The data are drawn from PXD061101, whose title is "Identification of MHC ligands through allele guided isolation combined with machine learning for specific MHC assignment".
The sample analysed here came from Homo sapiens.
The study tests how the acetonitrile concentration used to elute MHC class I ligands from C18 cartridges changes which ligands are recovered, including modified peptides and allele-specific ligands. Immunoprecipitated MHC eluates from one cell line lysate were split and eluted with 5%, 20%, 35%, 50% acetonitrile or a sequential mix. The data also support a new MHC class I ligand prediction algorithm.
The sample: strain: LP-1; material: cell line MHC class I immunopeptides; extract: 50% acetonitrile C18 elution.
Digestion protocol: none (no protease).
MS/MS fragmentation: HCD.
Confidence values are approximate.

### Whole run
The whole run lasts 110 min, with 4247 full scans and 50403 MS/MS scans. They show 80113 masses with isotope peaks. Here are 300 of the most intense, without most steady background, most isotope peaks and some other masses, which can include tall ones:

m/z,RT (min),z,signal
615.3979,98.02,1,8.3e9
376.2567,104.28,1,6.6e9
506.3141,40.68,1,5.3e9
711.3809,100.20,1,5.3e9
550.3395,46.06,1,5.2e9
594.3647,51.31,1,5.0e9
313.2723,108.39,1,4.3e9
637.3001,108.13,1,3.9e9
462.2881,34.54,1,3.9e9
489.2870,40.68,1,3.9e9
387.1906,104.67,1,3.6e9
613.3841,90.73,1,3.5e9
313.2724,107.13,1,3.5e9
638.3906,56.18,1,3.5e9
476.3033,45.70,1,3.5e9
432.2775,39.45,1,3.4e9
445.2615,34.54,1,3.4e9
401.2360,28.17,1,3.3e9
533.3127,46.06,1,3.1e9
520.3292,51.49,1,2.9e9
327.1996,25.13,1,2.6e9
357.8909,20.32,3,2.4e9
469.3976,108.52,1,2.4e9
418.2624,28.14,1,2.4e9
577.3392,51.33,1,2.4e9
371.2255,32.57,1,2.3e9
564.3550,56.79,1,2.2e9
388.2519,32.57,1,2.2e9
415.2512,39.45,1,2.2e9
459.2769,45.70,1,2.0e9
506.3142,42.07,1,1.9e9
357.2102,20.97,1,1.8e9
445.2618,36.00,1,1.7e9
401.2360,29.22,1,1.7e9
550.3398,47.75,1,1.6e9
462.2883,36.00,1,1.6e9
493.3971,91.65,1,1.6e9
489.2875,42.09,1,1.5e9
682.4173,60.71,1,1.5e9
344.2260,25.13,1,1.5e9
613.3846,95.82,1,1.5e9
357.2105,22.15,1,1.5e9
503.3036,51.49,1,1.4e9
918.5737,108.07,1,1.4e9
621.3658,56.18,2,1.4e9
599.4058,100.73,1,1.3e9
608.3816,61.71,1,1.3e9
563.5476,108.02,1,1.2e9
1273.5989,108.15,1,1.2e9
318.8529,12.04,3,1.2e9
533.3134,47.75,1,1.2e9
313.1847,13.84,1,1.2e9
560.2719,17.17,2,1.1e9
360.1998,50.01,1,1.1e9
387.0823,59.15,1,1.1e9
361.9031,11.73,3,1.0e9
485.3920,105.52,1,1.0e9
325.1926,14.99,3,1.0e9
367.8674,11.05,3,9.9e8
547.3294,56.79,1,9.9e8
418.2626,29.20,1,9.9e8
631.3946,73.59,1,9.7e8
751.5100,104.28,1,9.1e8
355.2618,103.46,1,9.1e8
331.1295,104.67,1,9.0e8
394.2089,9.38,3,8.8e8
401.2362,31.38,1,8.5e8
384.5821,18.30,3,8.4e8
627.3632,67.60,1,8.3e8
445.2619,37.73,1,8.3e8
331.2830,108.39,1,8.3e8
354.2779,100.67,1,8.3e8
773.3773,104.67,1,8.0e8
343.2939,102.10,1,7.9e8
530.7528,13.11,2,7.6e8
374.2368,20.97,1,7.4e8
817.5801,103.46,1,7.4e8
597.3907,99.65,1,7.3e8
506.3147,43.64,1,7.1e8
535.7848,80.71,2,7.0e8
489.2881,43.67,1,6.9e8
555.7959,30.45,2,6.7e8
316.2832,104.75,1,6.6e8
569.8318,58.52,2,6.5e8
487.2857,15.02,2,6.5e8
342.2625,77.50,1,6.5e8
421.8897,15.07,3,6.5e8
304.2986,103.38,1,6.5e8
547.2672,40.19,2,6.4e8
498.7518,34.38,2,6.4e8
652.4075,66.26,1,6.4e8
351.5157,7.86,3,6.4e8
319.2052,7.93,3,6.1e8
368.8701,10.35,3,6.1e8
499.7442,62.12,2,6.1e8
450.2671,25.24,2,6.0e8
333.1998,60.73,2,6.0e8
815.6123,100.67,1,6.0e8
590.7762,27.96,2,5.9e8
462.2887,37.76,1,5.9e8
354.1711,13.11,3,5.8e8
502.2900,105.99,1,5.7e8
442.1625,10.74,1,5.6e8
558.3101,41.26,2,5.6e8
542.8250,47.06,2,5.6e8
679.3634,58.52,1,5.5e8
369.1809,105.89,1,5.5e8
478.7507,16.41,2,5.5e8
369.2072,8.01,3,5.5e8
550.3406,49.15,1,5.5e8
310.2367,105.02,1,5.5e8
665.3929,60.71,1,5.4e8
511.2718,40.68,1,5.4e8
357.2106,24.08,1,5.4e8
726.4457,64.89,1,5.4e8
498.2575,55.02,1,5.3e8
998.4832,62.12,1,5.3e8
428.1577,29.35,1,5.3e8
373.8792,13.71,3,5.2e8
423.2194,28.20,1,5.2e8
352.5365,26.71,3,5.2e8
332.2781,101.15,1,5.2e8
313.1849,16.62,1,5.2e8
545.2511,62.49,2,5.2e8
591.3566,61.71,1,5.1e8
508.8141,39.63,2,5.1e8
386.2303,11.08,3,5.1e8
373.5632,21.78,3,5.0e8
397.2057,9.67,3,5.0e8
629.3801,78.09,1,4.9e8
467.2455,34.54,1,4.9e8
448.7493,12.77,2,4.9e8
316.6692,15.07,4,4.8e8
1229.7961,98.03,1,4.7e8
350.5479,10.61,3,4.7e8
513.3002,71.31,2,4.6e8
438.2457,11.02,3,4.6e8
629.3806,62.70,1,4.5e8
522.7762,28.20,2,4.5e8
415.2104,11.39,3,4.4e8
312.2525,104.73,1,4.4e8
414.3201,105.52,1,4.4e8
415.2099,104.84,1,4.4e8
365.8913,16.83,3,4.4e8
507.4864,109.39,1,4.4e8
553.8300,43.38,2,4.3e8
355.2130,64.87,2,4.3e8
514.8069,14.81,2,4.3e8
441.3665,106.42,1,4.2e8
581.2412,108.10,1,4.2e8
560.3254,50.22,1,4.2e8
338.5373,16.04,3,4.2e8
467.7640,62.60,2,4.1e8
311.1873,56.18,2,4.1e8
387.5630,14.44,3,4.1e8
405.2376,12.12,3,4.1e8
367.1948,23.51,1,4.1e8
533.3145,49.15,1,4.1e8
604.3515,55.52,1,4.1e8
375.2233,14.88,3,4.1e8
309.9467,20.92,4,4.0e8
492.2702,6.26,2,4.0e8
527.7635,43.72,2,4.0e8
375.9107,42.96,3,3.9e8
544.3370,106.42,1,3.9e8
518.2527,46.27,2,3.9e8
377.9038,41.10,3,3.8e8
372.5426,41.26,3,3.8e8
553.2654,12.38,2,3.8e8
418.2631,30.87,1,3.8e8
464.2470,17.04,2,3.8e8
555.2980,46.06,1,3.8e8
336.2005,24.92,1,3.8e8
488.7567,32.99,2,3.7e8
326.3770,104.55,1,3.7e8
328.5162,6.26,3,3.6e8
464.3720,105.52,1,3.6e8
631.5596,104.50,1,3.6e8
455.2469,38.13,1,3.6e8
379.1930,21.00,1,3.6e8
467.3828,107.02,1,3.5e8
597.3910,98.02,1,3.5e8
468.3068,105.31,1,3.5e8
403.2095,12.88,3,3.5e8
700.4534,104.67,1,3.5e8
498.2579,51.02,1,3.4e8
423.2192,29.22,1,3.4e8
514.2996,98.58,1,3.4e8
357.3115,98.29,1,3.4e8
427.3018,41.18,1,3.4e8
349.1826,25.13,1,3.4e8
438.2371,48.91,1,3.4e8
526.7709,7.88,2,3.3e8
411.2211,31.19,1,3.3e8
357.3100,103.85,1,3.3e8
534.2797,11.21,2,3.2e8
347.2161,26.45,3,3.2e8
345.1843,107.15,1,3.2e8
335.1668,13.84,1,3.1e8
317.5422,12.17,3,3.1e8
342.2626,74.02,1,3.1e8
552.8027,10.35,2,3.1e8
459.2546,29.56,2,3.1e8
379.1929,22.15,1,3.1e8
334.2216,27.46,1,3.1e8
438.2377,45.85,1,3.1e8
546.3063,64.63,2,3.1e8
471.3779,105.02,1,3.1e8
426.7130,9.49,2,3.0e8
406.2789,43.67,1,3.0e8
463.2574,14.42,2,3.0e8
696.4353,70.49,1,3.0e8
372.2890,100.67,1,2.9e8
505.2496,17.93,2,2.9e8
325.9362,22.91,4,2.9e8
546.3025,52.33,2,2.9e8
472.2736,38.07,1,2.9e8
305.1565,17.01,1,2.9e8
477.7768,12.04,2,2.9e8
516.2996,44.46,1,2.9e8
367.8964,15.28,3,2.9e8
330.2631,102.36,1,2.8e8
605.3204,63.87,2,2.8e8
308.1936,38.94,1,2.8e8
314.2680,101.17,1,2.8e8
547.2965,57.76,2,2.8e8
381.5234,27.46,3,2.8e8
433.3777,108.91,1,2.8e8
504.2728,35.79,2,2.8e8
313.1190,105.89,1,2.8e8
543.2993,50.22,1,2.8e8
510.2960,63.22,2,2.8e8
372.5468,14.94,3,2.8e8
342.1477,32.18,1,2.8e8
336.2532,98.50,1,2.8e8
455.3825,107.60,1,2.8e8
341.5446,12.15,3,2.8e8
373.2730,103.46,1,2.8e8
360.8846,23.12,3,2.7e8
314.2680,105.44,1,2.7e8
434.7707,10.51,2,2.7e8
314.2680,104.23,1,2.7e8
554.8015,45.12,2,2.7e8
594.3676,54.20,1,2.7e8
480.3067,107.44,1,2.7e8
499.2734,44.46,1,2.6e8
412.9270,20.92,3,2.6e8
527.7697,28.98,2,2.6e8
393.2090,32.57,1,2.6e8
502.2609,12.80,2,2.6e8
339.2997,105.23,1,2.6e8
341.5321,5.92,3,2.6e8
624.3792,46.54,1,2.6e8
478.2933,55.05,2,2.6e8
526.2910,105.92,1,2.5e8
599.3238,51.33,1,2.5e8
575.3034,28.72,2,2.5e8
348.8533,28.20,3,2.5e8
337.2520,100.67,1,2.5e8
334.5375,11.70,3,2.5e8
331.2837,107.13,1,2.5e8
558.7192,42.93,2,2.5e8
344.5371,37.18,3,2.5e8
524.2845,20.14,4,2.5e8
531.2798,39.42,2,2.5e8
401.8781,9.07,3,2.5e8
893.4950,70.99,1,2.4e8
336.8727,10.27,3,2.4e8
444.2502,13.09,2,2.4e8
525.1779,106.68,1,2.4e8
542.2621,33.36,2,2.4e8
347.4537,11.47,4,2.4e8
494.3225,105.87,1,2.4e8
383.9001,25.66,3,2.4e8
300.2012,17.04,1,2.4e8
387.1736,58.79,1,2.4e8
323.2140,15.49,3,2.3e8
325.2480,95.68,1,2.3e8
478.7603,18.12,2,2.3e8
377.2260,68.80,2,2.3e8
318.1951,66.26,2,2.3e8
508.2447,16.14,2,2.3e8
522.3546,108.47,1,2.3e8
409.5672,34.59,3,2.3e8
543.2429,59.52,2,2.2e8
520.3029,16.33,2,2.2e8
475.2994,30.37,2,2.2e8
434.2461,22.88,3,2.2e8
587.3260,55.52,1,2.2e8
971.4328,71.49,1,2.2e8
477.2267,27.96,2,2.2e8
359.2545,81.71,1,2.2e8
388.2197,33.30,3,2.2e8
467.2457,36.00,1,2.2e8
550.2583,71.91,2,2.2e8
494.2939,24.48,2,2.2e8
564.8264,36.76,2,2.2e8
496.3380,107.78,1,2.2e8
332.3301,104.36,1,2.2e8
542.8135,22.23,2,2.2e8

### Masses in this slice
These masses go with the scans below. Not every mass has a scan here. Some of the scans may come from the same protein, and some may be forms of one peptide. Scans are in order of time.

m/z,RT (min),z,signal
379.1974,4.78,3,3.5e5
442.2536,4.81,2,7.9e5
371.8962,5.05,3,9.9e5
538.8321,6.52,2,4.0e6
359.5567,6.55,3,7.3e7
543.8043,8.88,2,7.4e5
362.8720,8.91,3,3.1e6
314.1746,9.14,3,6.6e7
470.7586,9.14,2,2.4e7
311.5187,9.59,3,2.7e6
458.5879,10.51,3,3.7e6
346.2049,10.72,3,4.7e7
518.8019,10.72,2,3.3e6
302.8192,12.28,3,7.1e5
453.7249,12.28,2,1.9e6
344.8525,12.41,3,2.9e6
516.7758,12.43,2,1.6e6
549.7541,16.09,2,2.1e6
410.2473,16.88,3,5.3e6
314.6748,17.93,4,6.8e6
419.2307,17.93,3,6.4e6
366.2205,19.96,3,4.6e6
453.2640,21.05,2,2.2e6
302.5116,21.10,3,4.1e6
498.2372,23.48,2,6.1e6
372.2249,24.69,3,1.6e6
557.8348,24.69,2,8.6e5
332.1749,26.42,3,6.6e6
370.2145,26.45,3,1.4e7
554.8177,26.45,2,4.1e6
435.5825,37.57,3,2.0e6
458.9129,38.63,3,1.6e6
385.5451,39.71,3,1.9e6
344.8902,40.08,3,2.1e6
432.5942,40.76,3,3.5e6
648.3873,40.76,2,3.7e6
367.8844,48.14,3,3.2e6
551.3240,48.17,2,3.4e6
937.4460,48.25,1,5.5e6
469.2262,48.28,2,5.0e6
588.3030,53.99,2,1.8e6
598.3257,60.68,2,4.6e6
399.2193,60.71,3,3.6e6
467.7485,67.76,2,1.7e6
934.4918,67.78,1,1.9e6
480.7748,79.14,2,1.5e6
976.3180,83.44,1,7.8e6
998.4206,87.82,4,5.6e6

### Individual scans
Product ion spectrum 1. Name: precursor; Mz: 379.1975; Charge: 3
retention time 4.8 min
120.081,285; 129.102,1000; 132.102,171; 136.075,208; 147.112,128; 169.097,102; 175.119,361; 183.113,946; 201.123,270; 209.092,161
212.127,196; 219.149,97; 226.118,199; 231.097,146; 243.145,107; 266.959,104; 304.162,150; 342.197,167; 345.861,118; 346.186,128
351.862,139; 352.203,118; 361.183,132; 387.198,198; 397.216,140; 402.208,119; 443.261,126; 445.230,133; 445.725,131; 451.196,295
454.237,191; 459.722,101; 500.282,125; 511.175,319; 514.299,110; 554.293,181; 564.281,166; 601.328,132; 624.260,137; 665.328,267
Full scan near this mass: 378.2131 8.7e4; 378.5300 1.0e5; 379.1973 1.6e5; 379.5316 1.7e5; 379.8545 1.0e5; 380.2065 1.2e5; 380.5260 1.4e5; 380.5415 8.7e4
Likeliest peptide: EVNKTLM[Oxidation]ER
Conf.: 0.99
From: T-complex protein 11-like protein 2 (TCP11L2, Q8N4U5)
Ions assigned: y1+ (175.119) | a2+ (201.123) | y2+ (304.162) | y3-CH4SO+ (387.198) | y6++ (397.216) | internal VNKT (443.261) | y7-H2O++ (445.230) | y7-NH3++ (445.725) | y3+ (451.196) | y7++ (454.237) | y4-CH4SO+ (500.282) | b5-H2O+ (554.293) | y4+ (564.281) | y5-CH4SO+ (601.328) | y5+ (665.328)

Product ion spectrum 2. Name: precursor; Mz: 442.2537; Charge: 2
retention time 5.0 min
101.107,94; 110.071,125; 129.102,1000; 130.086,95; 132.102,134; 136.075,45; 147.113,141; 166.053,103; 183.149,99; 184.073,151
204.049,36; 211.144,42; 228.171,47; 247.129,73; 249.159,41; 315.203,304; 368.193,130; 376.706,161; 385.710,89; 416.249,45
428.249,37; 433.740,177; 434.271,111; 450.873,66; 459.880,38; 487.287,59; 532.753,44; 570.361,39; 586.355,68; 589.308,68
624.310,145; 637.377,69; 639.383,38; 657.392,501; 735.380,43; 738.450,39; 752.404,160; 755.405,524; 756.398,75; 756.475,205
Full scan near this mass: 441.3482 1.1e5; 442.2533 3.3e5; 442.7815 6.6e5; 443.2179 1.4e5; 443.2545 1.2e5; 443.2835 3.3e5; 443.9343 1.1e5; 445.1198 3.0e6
Likeliest peptide: KPRPSADL
Conf.: 0.90
From: Serine/threonine-protein kinase MARK2 (MARK2, Q7KZI7)
Ions assigned: a1+ (101.107) | y1+ (132.102) | y2+ (247.129) | b7-NH3++ (368.193) | b7++ (376.706) | precursor-NH3++ (433.740) | internal PRPSAD (624.310) | b6+ (637.377) | b7-NH3+ (735.380) | b7+ (752.404) | y7+ (755.405)
Probable co-eluting peptide: KVAVATPAK [z=2] - y1+ (147.113) | b2+ (228.171) | y3+ (315.203) | y4+ (416.249) | y5+ (487.287) | b6+ (570.361) | y6+ (586.355) | y7+ (657.392) | b8+ (738.450)

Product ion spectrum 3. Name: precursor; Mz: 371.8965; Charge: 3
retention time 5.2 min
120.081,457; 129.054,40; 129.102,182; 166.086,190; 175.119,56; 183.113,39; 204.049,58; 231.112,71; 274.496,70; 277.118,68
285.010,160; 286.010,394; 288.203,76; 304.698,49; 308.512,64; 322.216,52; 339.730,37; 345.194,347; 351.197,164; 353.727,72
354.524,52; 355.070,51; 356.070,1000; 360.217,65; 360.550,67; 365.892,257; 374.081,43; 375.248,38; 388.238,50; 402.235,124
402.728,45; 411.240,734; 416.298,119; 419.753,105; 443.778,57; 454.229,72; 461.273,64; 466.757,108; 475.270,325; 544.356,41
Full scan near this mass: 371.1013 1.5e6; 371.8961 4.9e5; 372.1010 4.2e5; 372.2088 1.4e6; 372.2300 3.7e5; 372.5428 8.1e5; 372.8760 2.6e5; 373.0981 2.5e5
Likeliest peptide: QVKDVQKLR
Conf.: 0.90
From: Ribosome biogenesis protein BRX1 homolog (BRIX1, Q8TDN6)
Ions assigned: y1+ (175.119) | y2+ (288.203) | y5++ (322.216) | precursor-H2O+++ (365.892) | y3+ (416.298) | y7++ (443.778) | b4-NH3+ (454.229) | y4+ (544.356)

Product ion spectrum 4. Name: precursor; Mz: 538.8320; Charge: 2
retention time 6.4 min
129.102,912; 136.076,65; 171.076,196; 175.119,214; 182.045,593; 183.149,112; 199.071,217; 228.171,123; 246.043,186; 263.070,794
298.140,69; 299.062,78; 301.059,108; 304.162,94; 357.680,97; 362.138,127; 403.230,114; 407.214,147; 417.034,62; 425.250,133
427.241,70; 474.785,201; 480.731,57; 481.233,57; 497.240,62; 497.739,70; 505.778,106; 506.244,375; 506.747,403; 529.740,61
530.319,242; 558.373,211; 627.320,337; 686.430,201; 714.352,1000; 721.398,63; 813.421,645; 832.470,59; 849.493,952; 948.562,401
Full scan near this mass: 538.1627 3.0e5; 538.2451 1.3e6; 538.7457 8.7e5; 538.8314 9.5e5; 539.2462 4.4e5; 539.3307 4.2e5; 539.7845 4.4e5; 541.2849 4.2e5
Likeliest peptide: KVYQGVRVK
Conf.: 0.99
From: POU class 2 homeobox associating factor 3 (POU2AF3, A8K830)
Ions assigned: y1-H2O+ (129.102) | imm. Y (136.076) | b2+ (228.171) | y7++ (425.250) | y8++ (474.785) | precursor-NH3++ (530.319) | y5+ (558.373) | y6+ (686.430) | y7-NH3+ (832.470) | y7+ (849.493) | y8+ (948.562)

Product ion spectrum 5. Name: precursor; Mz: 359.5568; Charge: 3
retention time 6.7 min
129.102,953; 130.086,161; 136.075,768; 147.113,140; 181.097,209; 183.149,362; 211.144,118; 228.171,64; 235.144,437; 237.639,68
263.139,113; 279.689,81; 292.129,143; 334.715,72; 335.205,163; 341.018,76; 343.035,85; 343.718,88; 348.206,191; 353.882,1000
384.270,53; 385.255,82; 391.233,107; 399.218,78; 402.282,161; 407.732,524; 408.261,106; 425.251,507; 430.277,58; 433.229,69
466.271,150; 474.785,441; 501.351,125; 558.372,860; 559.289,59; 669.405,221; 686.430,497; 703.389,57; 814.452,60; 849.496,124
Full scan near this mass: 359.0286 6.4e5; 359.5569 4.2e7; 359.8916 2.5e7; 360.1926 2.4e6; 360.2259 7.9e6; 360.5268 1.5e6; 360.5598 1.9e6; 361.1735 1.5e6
Same neutral mass as scan 4, in a different charge state and at about the same time. Recurring here: that scan's b2+, y5+, y6+, y7+, y7++ and y8++.
Likeliest peptide: KVYQGVRVK
Conf.: 0.99
From: POU class 2 homeobox associating factor 3 (POU2AF3, A8K830)
Ions assigned: y1-H2O+ (129.102) | y1-NH3+ (130.086) | imm. Y (136.075) | y1+ (147.113) | b2-NH3+ (211.144) | b2+ (228.171) | internal VY-CO (235.144) | internal VY (263.139) | y5++ (279.689) | internal YQ (292.129) | y6-NH3++ (335.205) | y6++ (343.718) | precursor-NH3+++ (353.882) | y3-H2O+ (384.270) | y3-NH3+ (385.255) | b3+ (391.233) | y3+ (402.282) | b7-NH3++ (407.732) | y7++ (425.251) | y8-NH3++ (466.271) | y8++ (474.785) | y4+ (501.351) | y5+ (558.372) | b5-NH3+ (559.289) | y6-NH3+ (669.405) | y6+ (686.430) | b7-NH3+ (814.452) | y7+ (849.496)

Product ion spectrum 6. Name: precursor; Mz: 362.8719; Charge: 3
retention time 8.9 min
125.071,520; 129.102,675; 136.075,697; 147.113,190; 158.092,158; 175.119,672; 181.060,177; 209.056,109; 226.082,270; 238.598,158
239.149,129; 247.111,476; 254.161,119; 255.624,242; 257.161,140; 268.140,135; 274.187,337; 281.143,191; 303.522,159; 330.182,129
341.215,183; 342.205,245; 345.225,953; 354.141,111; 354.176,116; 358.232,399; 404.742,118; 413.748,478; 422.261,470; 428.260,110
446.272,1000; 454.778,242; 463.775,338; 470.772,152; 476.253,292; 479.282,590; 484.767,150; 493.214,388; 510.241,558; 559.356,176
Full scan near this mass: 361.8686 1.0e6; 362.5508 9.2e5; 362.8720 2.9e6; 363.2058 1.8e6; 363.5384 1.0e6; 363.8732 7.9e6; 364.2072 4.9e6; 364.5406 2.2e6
Likeliest peptide: ENQRITAVR
Conf.: 0.99
From: Cleavage stimulation factor subunit 3 (CSTF3, Q12996)
Ions assigned: y1-NH3+ (158.092) | y1+ (175.119) | b2-H2O+ (226.082) | b4-H2O++ (255.624) | y2-NH3+ (257.161) | y2+ (274.187) | y3+ (345.225) | b3-H2O+ (354.141) | y6++ (358.232) | y7-NH3++ (413.748) | y7++ (422.261) | y4-H2O+ (428.260) | y4+ (446.272) | y8-NH3++ (470.772) | y8++ (479.282) | b4-H2O+ (510.241) | y5+ (559.356)

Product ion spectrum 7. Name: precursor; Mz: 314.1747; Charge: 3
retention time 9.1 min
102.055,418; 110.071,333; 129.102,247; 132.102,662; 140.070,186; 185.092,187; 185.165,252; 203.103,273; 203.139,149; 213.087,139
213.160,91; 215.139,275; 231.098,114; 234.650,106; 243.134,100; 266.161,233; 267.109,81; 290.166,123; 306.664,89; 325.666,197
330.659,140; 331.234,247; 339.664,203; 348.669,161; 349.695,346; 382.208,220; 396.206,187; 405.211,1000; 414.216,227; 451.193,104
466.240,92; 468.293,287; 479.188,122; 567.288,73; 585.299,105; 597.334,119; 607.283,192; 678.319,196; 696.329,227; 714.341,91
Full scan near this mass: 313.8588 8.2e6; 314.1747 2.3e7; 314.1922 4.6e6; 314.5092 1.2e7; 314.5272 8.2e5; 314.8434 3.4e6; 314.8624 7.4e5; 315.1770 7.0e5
Likeliest peptide: LETEHKAL
Conf.: 0.99
From: Dolichyl-diphosphooligosaccharide--protein glycosyltransferase subunit 1 (RPN1, P04843)
Ions assigned: imm. E (102.055) | imm. H (110.071) | y1+ (132.102) | internal ET-CO (203.103) | y2+ (203.139) | internal ET-H2O (213.087) | a2+ (215.139) | internal ET (231.098) | y4++ (234.650) | b2+ (243.134) | internal HK (266.161) | internal EH (267.109) | y5-H2O++ (290.166) | y3+ (331.234) | y6++ (349.695) | b7-H2O++ (396.206) | b7++ (405.211) | y7++ (414.216) | internal EHKA (466.240) | y4+ (468.293) | y5+ (597.334)

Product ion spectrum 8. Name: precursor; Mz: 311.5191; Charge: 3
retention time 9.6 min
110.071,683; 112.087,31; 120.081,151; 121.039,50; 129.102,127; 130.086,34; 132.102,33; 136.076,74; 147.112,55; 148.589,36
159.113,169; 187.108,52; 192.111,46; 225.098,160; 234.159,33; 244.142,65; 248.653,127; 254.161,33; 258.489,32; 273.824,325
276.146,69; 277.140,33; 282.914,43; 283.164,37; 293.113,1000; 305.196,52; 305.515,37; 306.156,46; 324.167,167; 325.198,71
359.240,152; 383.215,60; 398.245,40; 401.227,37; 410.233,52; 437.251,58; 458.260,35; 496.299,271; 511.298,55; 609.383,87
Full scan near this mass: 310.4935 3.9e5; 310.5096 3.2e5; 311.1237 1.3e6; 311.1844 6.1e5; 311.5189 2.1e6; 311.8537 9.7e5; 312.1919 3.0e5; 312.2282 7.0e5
Likeliest peptide: HSVLHRAL
Conf.: 0.99
From: Protein SFI1 homolog (SFI1, A8K8P3)
Ions assigned: imm. H (110.071) | imm. R-NH3 (112.087) | y1+ (132.102) | internal SV-CO (159.113) | internal SV (187.108) | b2+ (225.098) | y4++ (248.653) | y5++ (305.196) | precursor-H2O+++ (305.515) | b3-H2O+ (306.156) | b3+ (324.167) | y3+ (359.240) | y7++ (398.245) | b7++ (401.227) | b4+ (437.251) | y4+ (496.299) | y5+ (609.383)

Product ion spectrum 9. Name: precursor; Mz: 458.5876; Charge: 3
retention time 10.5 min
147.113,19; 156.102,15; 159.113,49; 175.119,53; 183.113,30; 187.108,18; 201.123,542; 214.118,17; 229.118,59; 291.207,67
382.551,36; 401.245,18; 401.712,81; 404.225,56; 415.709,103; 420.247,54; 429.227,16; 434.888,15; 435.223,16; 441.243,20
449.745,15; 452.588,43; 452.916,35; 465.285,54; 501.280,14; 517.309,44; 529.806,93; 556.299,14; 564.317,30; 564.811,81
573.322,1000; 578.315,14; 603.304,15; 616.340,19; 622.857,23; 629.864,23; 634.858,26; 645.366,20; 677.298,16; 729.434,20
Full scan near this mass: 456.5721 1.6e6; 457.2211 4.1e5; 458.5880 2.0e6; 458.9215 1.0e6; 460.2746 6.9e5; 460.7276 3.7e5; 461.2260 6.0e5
Likeliest peptide: DLSERKQITQR
Conf.: 0.99
From: Multiple C2 and transmembrane domain-containing protein 2 (MCTP2, Q6DN12)
Ions assigned: y1+ (175.119) | a2+ (201.123) | b2+ (229.118) | y9+++ (382.551) | y3+ (404.225) | y10+++ (420.247) | b7++ (429.227) | precursor-H2O+++ (452.588) | precursor-NH3+++ (452.916) | y7++ (465.285) | internal SERK (501.280) | y4+ (517.309) | y8++ (529.806) | y9-H2O++ (564.317) | y9-NH3++ (564.811) | y9++ (573.322) | y10++ (629.864) | y5+ (645.366)

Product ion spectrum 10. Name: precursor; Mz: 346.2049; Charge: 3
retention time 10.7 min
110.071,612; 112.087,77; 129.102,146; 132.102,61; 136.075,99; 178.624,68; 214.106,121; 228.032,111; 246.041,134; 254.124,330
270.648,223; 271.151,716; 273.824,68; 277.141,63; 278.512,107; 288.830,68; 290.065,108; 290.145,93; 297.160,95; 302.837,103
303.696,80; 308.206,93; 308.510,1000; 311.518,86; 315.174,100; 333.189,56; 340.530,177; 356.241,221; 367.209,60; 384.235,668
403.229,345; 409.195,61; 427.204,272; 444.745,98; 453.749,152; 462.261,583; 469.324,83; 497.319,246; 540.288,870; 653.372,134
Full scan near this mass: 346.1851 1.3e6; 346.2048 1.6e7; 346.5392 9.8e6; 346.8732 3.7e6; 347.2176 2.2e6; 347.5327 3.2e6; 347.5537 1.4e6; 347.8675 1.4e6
Likeliest peptide: NRIIHRDL
Conf.: 0.95
From: Inhibitor of nuclear factor kappa-B kinase subunit beta (IKBKB, O14920)
Ions assigned: imm. H (110.071) | imm. R-NH3 (112.087) | y1+ (132.102) | b2-NH3+ (254.124) | y4++ (270.648) | b2+ (271.151) | precursor-NH3+++ (340.530) | a3+ (356.241) | b3-NH3+ (367.209) | b3+ (384.235) | y3+ (403.229) | internal HRD (409.195) | b7-NH3++ (444.745) | a4+ (469.324) | b4+ (497.319) | y4+ (540.288) | y5+ (653.372)

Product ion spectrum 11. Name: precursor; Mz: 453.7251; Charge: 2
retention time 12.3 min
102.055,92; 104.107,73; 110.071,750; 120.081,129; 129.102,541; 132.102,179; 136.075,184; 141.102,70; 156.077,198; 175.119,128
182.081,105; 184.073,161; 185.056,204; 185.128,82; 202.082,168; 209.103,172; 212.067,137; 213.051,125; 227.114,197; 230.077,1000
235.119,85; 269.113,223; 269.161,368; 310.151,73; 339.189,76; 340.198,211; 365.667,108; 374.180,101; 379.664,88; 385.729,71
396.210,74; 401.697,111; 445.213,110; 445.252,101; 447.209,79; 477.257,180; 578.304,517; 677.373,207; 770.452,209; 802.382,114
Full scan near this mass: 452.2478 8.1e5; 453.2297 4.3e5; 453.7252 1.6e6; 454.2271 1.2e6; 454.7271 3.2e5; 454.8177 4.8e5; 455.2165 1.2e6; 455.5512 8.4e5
Likeliest peptide: DNVTHAHL
Conf.: 0.99
From: Protein SFI1 homolog (SFI1, A8K8P3)
Ions assigned: imm. H (110.071) | y1+ (132.102) | a2+ (202.082) | internal HA (209.103) | b2-H2O+ (212.067) | b2-NH3+ (213.051) | b2+ (230.077) | y2+ (269.161) | internal THA (310.151) | y6++ (339.189) | y3+ (340.198) | b7-NH3++ (379.664) | y7++ (396.210) | precursor-NH3++ (445.213) | internal THAH (447.209) | y4+ (477.257) | y5+ (578.304) | y6+ (677.373)

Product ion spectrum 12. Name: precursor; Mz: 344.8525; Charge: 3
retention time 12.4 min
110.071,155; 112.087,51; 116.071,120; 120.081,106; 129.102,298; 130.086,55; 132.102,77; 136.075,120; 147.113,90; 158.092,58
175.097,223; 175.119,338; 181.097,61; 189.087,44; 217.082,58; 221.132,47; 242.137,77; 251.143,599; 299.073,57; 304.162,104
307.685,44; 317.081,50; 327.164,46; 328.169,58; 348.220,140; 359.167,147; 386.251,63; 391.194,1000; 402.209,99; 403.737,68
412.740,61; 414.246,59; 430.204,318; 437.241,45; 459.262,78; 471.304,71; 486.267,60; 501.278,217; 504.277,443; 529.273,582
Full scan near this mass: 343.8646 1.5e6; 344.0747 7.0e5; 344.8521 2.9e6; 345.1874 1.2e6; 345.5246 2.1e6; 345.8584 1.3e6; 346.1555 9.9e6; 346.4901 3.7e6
Likeliest peptide: DSRAVLSER
Conf.: 0.99
From: A-kinase anchor protein 8-like (AKAP8L, Q9ULX6)
Ions assigned: imm. R-NH3 (112.087) | y1-NH3+ (158.092) | y1+ (175.119) | internal SE-CO (189.087) | internal SE (217.082) | y2+ (304.162) | b3+ (359.167) | y3+ (391.194) | a4+ (402.209) | internal SRAV (414.246) | b4+ (430.204) | y8++ (459.262) | y4-H2O+ (486.267) | a5+ (501.278) | y4+ (504.277) | b5+ (529.273)

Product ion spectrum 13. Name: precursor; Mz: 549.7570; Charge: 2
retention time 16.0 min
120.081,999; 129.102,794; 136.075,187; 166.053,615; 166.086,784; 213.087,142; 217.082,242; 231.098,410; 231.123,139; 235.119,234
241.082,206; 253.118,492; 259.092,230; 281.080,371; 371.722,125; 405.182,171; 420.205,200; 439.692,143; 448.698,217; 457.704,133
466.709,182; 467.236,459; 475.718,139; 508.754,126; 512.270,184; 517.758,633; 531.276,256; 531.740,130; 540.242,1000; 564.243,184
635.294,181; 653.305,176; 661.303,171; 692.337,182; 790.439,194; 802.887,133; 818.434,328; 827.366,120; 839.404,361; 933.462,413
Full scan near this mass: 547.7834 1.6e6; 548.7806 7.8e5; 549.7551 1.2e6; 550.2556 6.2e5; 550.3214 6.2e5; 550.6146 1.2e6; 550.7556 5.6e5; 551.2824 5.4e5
Likeliest peptide: RPKTFGMDM[Oxidation]
Conf.: 0.90
From: Regulator of G-protein signaling 1 (RGS1, Q08116)
Ions assigned: imm. F (120.081) | y1+ (166.053) | y2-CH4SO+ (217.082) | y2+ (281.080) | b8++ (467.236) | precursor-CH4SO++ (517.758) | a7+ (790.439) | b7+ (818.434) | b8+ (933.462)

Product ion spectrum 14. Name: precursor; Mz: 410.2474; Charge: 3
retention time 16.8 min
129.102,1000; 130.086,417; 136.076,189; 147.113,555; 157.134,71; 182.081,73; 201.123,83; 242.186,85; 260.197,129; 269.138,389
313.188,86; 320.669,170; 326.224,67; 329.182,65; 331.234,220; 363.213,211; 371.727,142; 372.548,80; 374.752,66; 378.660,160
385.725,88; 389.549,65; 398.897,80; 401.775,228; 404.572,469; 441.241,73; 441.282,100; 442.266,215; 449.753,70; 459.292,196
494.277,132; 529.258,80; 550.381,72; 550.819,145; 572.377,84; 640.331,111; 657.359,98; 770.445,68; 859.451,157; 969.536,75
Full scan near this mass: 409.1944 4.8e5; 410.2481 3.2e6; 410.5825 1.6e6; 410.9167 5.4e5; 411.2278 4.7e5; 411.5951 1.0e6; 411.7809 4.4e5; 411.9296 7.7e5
Likeliest peptide: KLKGDDLQAIK
Conf.: 0.99
From: Heterogeneous nuclear ribonucleoproteins C1/C2 (HNRNPC, P07910) (or a close relative)
Ions assigned: y1-H2O+ (129.102) | y1-NH3+ (130.086) | y1+ (147.113) | b2+ (242.186) | y2+ (260.197) | internal LQA (313.188) | b6-NH3++ (320.669) | b6++ (329.182) | y3+ (331.234) | b7++ (385.725) | precursor-NH3+++ (404.572) | b8-NH3++ (441.241) | y4-H2O+ (441.282) | y4-NH3+ (442.266) | b8++ (449.753) | y4+ (459.292) | y9++ (494.277) | y10++ (550.819) | y5+ (572.377) | b6-NH3+ (640.331) | b6+ (657.359) | b7+ (770.445) | y8+ (859.451) | b9+ (969.536)

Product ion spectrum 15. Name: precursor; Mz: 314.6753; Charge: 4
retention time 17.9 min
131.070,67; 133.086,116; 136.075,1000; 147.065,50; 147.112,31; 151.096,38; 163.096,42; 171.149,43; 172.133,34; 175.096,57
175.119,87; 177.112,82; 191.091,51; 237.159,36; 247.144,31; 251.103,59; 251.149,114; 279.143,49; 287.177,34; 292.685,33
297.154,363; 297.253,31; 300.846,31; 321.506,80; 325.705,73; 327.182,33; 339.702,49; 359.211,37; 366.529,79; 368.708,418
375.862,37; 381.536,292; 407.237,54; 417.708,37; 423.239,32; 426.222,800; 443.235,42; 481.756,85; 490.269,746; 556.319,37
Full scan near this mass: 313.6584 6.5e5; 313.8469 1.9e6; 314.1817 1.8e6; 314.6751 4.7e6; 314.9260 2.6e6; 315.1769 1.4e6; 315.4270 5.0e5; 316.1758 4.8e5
Likeliest peptide: IYKDYIRER
Conf.: 0.99
From: Bone morphogenetic protein 7 (BMP7, P18075)
Ions assigned: imm. Y (136.075) | y1+ (175.119) | y4++ (287.177) | y7+++ (327.182) | y5++ (368.708) | y8+++ (381.536) | y6-NH3++ (417.708) | y6++ (426.222) | y3-NH3+ (443.235) | y7-NH3++ (481.756) | y7++ (490.269) | y4-NH3+ (556.319)

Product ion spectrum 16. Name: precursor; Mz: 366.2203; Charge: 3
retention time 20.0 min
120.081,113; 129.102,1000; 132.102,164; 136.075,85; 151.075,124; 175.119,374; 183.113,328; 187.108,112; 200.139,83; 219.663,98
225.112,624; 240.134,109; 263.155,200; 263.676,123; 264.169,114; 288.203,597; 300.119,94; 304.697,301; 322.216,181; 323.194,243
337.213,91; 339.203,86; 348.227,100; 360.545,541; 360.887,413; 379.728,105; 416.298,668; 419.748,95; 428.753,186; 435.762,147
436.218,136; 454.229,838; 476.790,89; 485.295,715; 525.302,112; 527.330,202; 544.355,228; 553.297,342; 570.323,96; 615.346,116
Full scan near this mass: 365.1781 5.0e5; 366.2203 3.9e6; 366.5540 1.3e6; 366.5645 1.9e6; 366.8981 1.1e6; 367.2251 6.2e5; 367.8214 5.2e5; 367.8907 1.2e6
Against scan 3, the neutral mass is about 17.03 Da lighter. Recurring here: scan 3's y1+, y2+, y3+, y4+ and y5++.
Likeliest peptide: [Gln->pyro-Glu]-QVKDVQKLR
Conf.: 0.99
From: Ribosome biogenesis protein BRX1 homolog (BRIX1, Q8TDN6)
Ions assigned: y1+ (175.119) | a2+ (183.113) | y3-NH3++ (200.139) | y4-NH3++ (264.169) | y2+ (288.203) | y5++ (322.216) | b3+ (339.203) | precursor-NH3+++ (360.545) | y6++ (379.728) | y3+ (416.298) | b4-H2O+ (436.218) | b4+ (454.229) | a5+ (525.302) | y4-NH3+ (527.330) | y4+ (544.355) | b5+ (553.297)

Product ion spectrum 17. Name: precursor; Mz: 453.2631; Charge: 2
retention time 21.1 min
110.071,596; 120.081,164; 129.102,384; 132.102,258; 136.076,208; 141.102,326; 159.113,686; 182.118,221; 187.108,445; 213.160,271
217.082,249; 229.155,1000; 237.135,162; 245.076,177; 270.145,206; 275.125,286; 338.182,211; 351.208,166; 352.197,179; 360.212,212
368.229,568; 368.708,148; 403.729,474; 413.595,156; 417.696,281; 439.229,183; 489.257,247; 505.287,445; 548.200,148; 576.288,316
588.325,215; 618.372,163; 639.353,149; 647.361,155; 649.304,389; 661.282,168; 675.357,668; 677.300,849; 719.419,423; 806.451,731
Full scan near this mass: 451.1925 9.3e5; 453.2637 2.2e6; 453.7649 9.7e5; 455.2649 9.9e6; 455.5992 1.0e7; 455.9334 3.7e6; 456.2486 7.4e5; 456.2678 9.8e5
Likeliest peptide: VSTLHHVL
Conf.: 0.99
From: Pyridoxal kinase (PDXK, O00764)
Ions assigned: imm. H (110.071) | y1+ (132.102) | a2+ (159.113) | b2+ (187.108) | y2-H2O+ (213.160) | internal HV (237.135) | b3-H2O+ (270.145) | internal HH (275.125) | b6++ (338.182) | y6-H2O++ (351.208) | internal TLH (352.197) | y6++ (360.212) | y3+ (368.229) | y7++ (403.729) | internal STLH (439.229) | internal TLHH (489.257) | y4+ (505.287) | y5+ (618.372) | a6+ (647.361) | b6+ (675.357) | y6+ (719.419) | y7+ (806.451)

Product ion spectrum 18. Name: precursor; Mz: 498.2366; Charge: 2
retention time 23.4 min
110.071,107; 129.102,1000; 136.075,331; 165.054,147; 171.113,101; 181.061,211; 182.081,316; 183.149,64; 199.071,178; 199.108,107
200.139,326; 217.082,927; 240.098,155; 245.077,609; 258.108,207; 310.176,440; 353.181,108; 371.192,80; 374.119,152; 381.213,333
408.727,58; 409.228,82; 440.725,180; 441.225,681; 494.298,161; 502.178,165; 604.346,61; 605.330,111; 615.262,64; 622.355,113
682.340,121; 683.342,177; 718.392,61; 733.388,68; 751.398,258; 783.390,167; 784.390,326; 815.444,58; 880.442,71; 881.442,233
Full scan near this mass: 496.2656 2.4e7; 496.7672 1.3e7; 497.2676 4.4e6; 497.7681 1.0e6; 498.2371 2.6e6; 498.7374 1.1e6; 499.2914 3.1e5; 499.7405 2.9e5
Likeliest peptide: DEEQIAKY
Conf.: 0.99
From: ESF1 homolog (ESF1, Q9H501)
Ions assigned: imm. Y (136.075) | y1+ (182.081) | internal AK (200.139) | a2+ (217.082) | internal EQ-H2O (240.098) | b2+ (245.077) | internal EQ (258.108) | y2+ (310.176) | internal EQI-H2O (353.181) | internal EQI (371.192) | b3+ (374.119) | y3+ (381.213) | y7++ (440.725) | y4+ (494.298) | b4+ (502.178) | y5-NH3+ (605.330) | b5+ (615.262) | y5+ (622.355) | y6-H2O+ (733.388) | y6+ (751.398) | y7+ (880.442)

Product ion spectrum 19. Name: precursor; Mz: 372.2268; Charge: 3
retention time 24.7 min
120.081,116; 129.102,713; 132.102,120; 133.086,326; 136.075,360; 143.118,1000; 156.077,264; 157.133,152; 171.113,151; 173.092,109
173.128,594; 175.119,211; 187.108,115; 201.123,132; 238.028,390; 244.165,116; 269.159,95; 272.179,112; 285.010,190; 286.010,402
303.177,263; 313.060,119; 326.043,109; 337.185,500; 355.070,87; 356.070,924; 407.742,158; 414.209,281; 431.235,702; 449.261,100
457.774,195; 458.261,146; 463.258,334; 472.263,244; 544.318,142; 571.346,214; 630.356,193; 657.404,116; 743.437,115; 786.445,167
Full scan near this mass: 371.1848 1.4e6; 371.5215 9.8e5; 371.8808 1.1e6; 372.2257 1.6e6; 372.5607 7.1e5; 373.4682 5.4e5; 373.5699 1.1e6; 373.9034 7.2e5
Likeliest peptide: TVKELLQQR
Conf.: 0.90
From: POU class 2 homeobox associating factor 3 (POU2AF3, A8K830)
Ions assigned: a2+ (173.128) | y1+ (175.119) | b2+ (201.123) | y2+ (303.177) | y3-NH3+ (414.209) | y3+ (431.235) | y7-NH3++ (449.261) | y7++ (457.774) | b4+ (458.261) | y4+ (544.318) | b5+ (571.346) | y5+ (657.404) | y6+ (786.445)

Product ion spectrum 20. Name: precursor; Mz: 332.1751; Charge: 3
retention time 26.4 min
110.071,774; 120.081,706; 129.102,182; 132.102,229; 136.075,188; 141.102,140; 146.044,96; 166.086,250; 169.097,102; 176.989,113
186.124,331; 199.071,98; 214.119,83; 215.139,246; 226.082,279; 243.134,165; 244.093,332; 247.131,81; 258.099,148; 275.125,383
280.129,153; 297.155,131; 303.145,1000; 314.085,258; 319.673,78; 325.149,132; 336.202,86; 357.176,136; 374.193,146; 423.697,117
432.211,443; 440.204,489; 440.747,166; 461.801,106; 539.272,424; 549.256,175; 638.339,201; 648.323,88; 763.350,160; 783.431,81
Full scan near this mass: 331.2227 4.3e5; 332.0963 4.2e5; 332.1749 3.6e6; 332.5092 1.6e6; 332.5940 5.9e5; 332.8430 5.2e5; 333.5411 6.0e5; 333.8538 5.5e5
Likeliest peptide: LENVVHHF
Conf.: 0.99
From: Inositol hexakisphosphate kinase 1 (IP6K1, Q92551)
Ions assigned: imm. H (110.071) | imm. F (120.081) | y1+ (166.086) | internal NV-CO (186.124) | internal NV (214.119) | a2+ (215.139) | internal EN-H2O (226.082) | b2+ (243.134) | internal EN (244.093) | internal HH-CO (247.131) | internal HH (275.125) | y2+ (303.145) | y5++ (319.673) | internal VVH (336.202) | b3+ (357.176) | internal VHH (374.193) | y7-H2O++ (432.211) | y3+ (440.204) | y4+ (539.272) | y5+ (638.339)

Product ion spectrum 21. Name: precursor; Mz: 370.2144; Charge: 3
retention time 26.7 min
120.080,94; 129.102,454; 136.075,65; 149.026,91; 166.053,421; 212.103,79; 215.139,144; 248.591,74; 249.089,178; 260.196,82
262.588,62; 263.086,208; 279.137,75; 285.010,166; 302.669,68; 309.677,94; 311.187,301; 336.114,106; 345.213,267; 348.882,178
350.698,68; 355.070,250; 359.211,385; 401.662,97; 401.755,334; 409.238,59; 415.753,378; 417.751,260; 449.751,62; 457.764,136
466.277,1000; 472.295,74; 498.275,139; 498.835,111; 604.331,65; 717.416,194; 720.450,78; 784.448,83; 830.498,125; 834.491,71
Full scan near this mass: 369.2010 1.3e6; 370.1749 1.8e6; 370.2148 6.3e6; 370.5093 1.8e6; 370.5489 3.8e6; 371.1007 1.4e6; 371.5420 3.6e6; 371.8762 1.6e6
Likeliest peptide: LPNHRVLIM[Oxidation]
Conf.: 0.99
From: Putative protein-lysine deacylase ABHD14B (ABHD14B, Q96IU4)
Ions assigned: y1+ (166.053) | y2-CH4SO+ (215.139) | y2+ (279.137) | b5++ (309.677) | precursor-CH4SO+++ (348.882) | b6-NH3++ (350.698) | b6++ (359.211) | b7++ (415.753) | y7-CH4SO++ (417.751) | y7++ (449.751) | y8-CH4SO++ (466.277) | b8++ (472.295) | y8++ (498.275) | internal PNHRV (604.331) | b6+ (717.416) | y6-CH4SO+ (720.450) | y6+ (784.448) | b7+ (830.498) | y7-CH4SO+ (834.491)

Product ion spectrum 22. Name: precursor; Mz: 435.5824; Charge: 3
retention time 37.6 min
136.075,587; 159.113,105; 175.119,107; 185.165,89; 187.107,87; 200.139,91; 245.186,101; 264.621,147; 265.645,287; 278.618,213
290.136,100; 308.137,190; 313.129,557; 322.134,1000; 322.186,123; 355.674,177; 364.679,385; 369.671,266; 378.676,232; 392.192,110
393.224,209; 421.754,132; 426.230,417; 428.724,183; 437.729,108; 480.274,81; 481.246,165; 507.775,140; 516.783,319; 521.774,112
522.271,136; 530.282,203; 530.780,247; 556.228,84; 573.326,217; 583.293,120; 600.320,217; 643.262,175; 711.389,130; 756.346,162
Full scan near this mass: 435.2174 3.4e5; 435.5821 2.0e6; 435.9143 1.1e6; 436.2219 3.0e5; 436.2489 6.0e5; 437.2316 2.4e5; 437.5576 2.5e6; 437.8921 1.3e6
Likeliest peptide: SPRQNKYSVLL
Conf.: 0.99
From: Dolichol-phosphate mannosyltransferase subunit 1 (DPM1, O60762)
Ions assigned: imm. Y (136.075) | y2+ (245.186) | y8+++ (322.186) | b7-H2O++ (428.724) | b7++ (437.729) | b8++ (481.246) | b9-H2O++ (521.774) | b9-NH3++ (522.271) | b9++ (530.780) | b5+ (583.293) | b6+ (711.389)

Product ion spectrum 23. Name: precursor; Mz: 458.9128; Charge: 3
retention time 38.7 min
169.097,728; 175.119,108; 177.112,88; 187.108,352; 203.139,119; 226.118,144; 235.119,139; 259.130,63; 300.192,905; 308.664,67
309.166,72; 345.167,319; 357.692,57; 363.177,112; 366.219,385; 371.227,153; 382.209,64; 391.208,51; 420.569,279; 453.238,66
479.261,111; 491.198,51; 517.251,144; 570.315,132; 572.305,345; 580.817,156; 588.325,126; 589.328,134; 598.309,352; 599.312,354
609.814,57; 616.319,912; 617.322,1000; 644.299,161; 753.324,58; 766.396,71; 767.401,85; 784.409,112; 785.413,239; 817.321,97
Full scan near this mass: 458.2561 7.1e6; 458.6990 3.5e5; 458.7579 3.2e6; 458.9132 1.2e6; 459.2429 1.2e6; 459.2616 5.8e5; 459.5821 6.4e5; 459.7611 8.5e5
Likeliest peptide: DVSARDWLTRR
Conf.: 0.90
From: Oxaloacetate tautomerase FAHD2B, mitochondrial (FAHD2B, Q6P2I3)
Ions assigned: y1+ (175.119) | a2+ (187.108) | y5++ (366.219) | y10+++ (420.569) | precursor-NH3+++ (453.238) | y9-NH3++ (572.305) | y9++ (580.817) | b6+ (644.299)

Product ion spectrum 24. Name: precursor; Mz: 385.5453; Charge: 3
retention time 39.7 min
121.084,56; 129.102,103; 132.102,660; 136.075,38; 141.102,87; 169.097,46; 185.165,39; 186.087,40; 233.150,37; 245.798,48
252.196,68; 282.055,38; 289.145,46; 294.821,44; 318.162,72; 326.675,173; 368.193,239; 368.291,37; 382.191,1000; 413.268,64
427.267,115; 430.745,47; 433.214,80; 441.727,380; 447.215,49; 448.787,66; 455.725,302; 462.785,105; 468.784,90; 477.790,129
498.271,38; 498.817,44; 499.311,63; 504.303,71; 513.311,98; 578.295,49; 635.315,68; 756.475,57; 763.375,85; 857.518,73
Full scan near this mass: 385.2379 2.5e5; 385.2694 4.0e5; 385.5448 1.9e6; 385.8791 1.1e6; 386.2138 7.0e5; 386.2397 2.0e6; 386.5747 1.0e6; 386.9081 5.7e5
Likeliest peptide: HRFHGQFLL
Conf.: 0.99
From: FYVE, RhoGEF and PH domain-containing protein 3 (FGD3, Q5JSP0)
Ions assigned: y1+ (132.102) | internal GQ (186.087) | b5++ (318.162) | b6++ (382.191) | b7-NH3++ (447.215) | b7++ (455.725) | b4+ (578.295) | b5+ (635.315) | b6+ (763.375)

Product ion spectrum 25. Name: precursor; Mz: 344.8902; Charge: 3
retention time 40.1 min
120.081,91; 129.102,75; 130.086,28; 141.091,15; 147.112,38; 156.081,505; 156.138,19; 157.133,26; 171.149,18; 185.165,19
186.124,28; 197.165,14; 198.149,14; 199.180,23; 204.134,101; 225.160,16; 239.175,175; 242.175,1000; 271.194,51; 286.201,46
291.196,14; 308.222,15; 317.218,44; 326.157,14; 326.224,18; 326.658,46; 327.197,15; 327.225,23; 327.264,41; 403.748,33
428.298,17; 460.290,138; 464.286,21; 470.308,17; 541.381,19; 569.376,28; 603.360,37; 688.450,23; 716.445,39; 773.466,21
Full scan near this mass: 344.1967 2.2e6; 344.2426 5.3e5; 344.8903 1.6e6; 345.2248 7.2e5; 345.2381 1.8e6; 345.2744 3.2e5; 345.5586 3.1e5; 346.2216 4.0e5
Likeliest peptide: IIRSVFLGK
Conf.: 0.99
From: 6-phosphogluconate dehydrogenase, decarboxylating (PGD, P52209)
Ions assigned: imm. F (120.081) | y1-H2O+ (129.102) | y1-NH3+ (130.086) | y1+ (147.112) | y2-H2O+ (186.124) | a2+ (199.180) | y2+ (204.134) | y3+ (317.218) | y7++ (403.748) | y8++ (460.290) | y4+ (464.286) | b4+ (470.308) | a5+ (541.381) | b5+ (569.376) | a6+ (688.450) | b6+ (716.445)

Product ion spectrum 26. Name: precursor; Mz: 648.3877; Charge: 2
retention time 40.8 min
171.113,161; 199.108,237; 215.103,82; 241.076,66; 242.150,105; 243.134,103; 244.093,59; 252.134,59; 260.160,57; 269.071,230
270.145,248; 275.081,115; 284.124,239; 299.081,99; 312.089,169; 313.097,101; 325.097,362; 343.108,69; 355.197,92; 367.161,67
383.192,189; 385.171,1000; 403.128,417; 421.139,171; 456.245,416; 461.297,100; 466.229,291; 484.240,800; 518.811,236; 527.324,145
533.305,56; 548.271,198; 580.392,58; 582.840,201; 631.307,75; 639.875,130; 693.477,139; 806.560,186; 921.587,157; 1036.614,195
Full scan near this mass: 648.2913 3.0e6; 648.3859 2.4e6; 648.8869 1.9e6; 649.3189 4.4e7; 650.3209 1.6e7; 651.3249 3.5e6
Likeliest peptide: VPRKVIIDDQL
Conf.: 0.99
From: Calpain-7 (CAPN7, Q9Y6W3)
Ions assigned: y2-H2O+ (242.150) | y2-NH3+ (243.134) | y2+ (260.160) | b8++ (461.297) | b9++ (518.811) | b5+ (580.392) | b10++ (582.840) | precursor-NH3++ (639.875) | b6+ (693.477) | b7+ (806.560) | b8+ (921.587) | b9+ (1036.614)

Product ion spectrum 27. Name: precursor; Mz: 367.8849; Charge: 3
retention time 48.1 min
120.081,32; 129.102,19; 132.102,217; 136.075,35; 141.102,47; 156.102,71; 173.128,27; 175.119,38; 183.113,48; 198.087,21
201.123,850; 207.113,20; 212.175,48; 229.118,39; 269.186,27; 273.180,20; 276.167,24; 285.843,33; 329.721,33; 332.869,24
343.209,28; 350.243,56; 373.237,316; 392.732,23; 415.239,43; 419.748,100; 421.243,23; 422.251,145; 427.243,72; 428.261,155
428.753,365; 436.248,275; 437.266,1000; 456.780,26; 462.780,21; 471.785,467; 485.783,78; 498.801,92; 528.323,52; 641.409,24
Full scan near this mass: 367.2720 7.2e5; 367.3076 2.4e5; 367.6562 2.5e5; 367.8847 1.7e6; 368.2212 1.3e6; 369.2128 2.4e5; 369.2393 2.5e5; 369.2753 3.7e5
Likeliest peptide: DIQSILRTR
Conf.: 0.99
From: Ladinin-1 (LAD1, O00515)
Ions assigned: y1+ (175.119) | a2+ (201.123) | b2+ (229.118) | y4++ (273.180) | y2+ (276.167) | y5++ (329.721) | y6++ (373.237) | y3-NH3+ (415.239) | y7-H2O++ (428.261) | y7-NH3++ (428.753) | y7++ (437.266) | y4-NH3+ (528.323) | y5-NH3+ (641.409)

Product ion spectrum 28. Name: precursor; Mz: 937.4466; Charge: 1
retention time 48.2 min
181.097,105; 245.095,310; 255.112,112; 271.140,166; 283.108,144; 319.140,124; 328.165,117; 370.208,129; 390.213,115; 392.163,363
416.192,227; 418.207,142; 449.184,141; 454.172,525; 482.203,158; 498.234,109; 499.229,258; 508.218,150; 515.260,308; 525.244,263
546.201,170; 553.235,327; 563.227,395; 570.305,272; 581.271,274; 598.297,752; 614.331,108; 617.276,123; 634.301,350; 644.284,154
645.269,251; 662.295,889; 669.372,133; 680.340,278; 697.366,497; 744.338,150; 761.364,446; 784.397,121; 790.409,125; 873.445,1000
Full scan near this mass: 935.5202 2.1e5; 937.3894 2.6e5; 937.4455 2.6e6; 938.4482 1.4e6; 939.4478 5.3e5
Likeliest peptide: M[Oxidation]PFGNVVSA
Conf.: 0.99
From: CUGBP Elav-like family member 1 (CELF1, Q92879)
Ions assigned: b2-CH4SO+ (181.097) | b2+ (245.095) | internal GNV (271.140) | internal FGN (319.140) | b3-CH4SO+ (328.165) | internal GNVV (370.208) | b3+ (392.163) | internal PFGN (416.192) | internal FGNV (418.207) | b4+ (449.184) | b5-CH4SO+ (499.229) | internal PFGNV (515.260) | b5-NH3+ (546.201) | b5+ (563.227) | b6-CH4SO+ (598.297) | internal PFGNVV (614.331) | a6+ (634.301) | b6-H2O+ (644.284) | b6-NH3+ (645.269) | b6+ (662.295) | b7-CH4SO+ (697.366) | b7-NH3+ (744.338) | b7+ (761.364) | b8-CH4SO+ (784.397) | y8+ (790.409) | precursor-CH4SO+ (873.445)

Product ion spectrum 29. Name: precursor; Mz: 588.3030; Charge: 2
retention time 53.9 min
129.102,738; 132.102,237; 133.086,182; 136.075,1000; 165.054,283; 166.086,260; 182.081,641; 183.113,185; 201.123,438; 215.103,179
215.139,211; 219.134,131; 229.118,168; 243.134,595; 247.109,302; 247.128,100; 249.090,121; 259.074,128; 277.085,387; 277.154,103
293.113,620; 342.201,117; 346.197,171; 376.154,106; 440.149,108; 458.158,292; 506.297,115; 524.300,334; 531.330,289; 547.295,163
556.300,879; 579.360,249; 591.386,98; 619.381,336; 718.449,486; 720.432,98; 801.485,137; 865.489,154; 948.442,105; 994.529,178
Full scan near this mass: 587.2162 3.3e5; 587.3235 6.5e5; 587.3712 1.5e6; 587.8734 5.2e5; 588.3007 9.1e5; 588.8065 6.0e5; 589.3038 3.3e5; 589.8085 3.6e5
Likeliest peptide: KTLYLVM[Oxidation]EY
Conf.: 0.99
From: Serine/threonine-protein kinase MARK2 (MARK2, Q7KZI7) (or a close relative)
Ions assigned: imm. Y (136.075) | y1+ (182.081) | y2-H2O+ (293.113) | internal VM[Oxidation]E (376.154) | y3-H2O+ (440.149) | y3+ (458.158) | b4+ (506.297) | a5+ (591.386) | b5+ (619.381) | b6+ (718.449) | b7-CH4SO+ (801.485) | b7+ (865.489) | b8+ (994.529)

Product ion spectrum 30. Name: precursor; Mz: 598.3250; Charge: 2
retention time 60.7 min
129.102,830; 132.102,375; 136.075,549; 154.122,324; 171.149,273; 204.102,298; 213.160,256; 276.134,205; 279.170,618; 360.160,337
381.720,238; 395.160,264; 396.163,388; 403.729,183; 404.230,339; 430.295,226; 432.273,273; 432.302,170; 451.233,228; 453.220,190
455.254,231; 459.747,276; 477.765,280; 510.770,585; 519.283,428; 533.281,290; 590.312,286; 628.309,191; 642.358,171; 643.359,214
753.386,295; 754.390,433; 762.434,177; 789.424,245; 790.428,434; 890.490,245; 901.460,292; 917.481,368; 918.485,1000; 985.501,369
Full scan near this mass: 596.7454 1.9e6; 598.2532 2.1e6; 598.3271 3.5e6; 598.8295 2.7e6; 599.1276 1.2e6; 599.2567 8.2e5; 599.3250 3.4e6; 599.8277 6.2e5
Likeliest peptide: RIKDEFQFL
Conf.: 0.90
From: Transducin-like enhancer protein 3 (TLE3, Q04726)
Ions assigned: y1+ (132.102) | y2+ (279.170) | b5+ (642.358) | b6+ (789.424) | b7+ (917.481)

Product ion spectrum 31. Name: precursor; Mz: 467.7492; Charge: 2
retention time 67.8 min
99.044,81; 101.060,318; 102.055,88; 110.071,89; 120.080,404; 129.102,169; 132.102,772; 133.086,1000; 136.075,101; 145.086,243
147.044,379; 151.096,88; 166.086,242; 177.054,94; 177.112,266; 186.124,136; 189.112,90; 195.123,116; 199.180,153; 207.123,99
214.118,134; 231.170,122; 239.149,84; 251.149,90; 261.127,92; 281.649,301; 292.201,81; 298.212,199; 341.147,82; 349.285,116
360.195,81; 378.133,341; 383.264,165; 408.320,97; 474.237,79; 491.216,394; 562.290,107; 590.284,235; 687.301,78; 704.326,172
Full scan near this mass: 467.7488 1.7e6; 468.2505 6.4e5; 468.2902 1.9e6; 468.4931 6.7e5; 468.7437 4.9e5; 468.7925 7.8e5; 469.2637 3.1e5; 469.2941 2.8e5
Likeliest peptide: TEM[Oxidation]LVNVL
Conf.: 0.99
From: Protein phosphatase 3 catalytic subunit alpha (PPP3CA, Q08209) (or a close relative)
Ions assigned: imm. E (102.055) | y1+ (132.102) | y2+ (231.170) | internal M[Oxidation]LV (360.195) | b3+ (378.133) | internal M[Oxidation]LVN (474.237) | b4+ (491.216) | a5+ (562.290) | b5+ (590.284) | b6-NH3+ (687.301) | b6+ (704.326)

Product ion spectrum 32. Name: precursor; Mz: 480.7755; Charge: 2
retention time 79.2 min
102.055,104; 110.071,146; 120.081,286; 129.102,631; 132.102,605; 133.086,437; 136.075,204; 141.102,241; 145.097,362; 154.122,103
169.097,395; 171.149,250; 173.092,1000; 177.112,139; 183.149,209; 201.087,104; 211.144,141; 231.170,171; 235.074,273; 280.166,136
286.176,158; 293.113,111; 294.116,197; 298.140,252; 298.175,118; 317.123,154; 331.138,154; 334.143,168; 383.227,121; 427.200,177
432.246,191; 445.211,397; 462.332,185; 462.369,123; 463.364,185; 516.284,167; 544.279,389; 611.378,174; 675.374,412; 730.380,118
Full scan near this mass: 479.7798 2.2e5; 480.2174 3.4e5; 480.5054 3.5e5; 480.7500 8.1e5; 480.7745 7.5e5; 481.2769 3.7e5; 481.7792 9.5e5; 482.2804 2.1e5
Likeliest peptide: TAIPISM[Oxidation]VL
Conf.: 0.99
From: Sphingosine-1-phosphate phosphatase 1 (SGPP1, Q9BX95)
Ions assigned: y1+ (132.102) | a2+ (145.097) | b2+ (173.092) | y2+ (231.170) | internal PIS-H2O (280.166) | b3+ (286.176) | internal PIS (298.175) | internal SM[Oxidation]V (334.143) | b4+ (383.227) | internal PISM[Oxidation] (445.211) | internal PISM[Oxidation]V (544.279) | y6-CH4SO+ (611.378) | y6+ (675.374) | b7+ (730.380)

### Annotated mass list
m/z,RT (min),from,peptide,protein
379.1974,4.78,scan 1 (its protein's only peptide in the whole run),EVNKTLM[Oxidation]ER,TCP11L2 (rests on one peptide)
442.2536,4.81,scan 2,KPRPSADL,MARK2
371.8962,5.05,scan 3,QVKDVQKLR,BRIX1
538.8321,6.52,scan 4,KVYQGVRVK,POU2AF3
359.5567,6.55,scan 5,KVYQGVRVK,POU2AF3
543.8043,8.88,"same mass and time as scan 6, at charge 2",ENQRITAVR,CSTF3
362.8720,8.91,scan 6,ENQRITAVR,CSTF3
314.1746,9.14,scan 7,LETEHKAL,RPN1
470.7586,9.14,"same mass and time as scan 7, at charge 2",LETEHKAL,RPN1
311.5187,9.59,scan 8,HSVLHRAL,SFI1
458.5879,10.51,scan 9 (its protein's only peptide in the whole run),DLSERKQITQR,MCTP2 (rests on one peptide)
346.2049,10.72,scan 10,NRIIHRDL,IKBKB
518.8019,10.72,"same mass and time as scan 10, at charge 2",NRIIHRDL,IKBKB
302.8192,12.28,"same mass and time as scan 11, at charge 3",DNVTHAHL,SFI1
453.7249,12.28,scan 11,DNVTHAHL,SFI1
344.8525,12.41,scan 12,DSRAVLSER,AKAP8L
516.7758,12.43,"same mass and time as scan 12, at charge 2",DSRAVLSER,AKAP8L
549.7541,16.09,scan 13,RPKTFGMDM[Oxidation],RGS1
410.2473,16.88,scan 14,KLKGDDLQAIK,HNRNPC (or a close relative)
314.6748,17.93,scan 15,IYKDYIRER,BMP7
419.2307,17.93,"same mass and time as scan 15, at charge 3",IYKDYIRER,BMP7
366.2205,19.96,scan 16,[Gln->pyro-Glu]-QVKDVQKLR,BRIX1
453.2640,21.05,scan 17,VSTLHHVL,PDXK
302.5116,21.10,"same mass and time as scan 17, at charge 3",VSTLHHVL,PDXK
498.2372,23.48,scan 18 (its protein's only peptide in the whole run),DEEQIAKY,ESF1 (rests on one peptide)
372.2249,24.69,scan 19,TVKELLQQR,POU2AF3
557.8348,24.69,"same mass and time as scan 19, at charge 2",TVKELLQQR,POU2AF3
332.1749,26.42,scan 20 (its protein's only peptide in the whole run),LENVVHHF,IP6K1 (rests on one peptide)
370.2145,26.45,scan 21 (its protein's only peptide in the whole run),LPNHRVLIM[Oxidation],ABHD14B (rests on one peptide)
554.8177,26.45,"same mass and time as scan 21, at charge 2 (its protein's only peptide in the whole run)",LPNHRVLIM[Oxidation],ABHD14B (rests on one peptide)
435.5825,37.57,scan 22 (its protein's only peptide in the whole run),SPRQNKYSVLL,DPM1 (rests on one peptide)
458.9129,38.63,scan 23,DVSARDWLTRR,FAHD2B
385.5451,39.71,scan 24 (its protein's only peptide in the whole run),HRFHGQFLL,FGD3 (rests on one peptide)
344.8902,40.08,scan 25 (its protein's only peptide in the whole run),IIRSVFLGK,PGD (rests on one peptide)
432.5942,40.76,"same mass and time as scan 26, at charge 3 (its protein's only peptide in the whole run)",VPRKVIIDDQL,CAPN7 (rests on one peptide)
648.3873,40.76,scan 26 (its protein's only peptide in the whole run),VPRKVIIDDQL,CAPN7 (rests on one peptide)
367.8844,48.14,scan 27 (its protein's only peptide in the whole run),DIQSILRTR,LAD1 (rests on one peptide)
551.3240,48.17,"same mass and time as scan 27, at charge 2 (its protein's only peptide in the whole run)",DIQSILRTR,LAD1 (rests on one peptide)
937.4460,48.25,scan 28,M[Oxidation]PFGNVVSA,CELF1
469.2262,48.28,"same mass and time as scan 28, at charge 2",M[Oxidation]PFGNVVSA,CELF1
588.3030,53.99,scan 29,KTLYLVM[Oxidation]EY,MARK2 (or a close relative)
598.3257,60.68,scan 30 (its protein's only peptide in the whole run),RIKDEFQFL,TLE3 (rests on one peptide)
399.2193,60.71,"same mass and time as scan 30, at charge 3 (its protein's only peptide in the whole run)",RIKDEFQFL,TLE3 (rests on one peptide)
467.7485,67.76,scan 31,TEM[Oxidation]LVNVL,PPP3CA (or a close relative)
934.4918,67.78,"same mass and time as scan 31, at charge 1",TEM[Oxidation]LVNVL,PPP3CA (or a close relative)
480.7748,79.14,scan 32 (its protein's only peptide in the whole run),TAIPISM[Oxidation]VL,SGPP1 (rests on one peptide)
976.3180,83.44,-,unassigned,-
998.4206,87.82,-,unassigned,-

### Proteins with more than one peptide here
- Scans 2 and 29: 2 peptides of Serine/threonine-protein kinase MARK2 (MARK2, Q7KZI7). These scans cover residues 123-131 and 376-383 of its 788 residues. 1 of the peptides could also come from a close relative.
- Scans 4, 5 and 19: 2 peptides of POU class 2 homeobox associating factor 3 (POU2AF3, A8K830). These scans cover residues 6-14 and 16-24 of its 251 residues.
- Scans 8 and 11: 2 peptides of Protein SFI1 homolog (SFI1, A8K8P3). These scans cover residues 394-401 and 648-655 of its 1242 residues.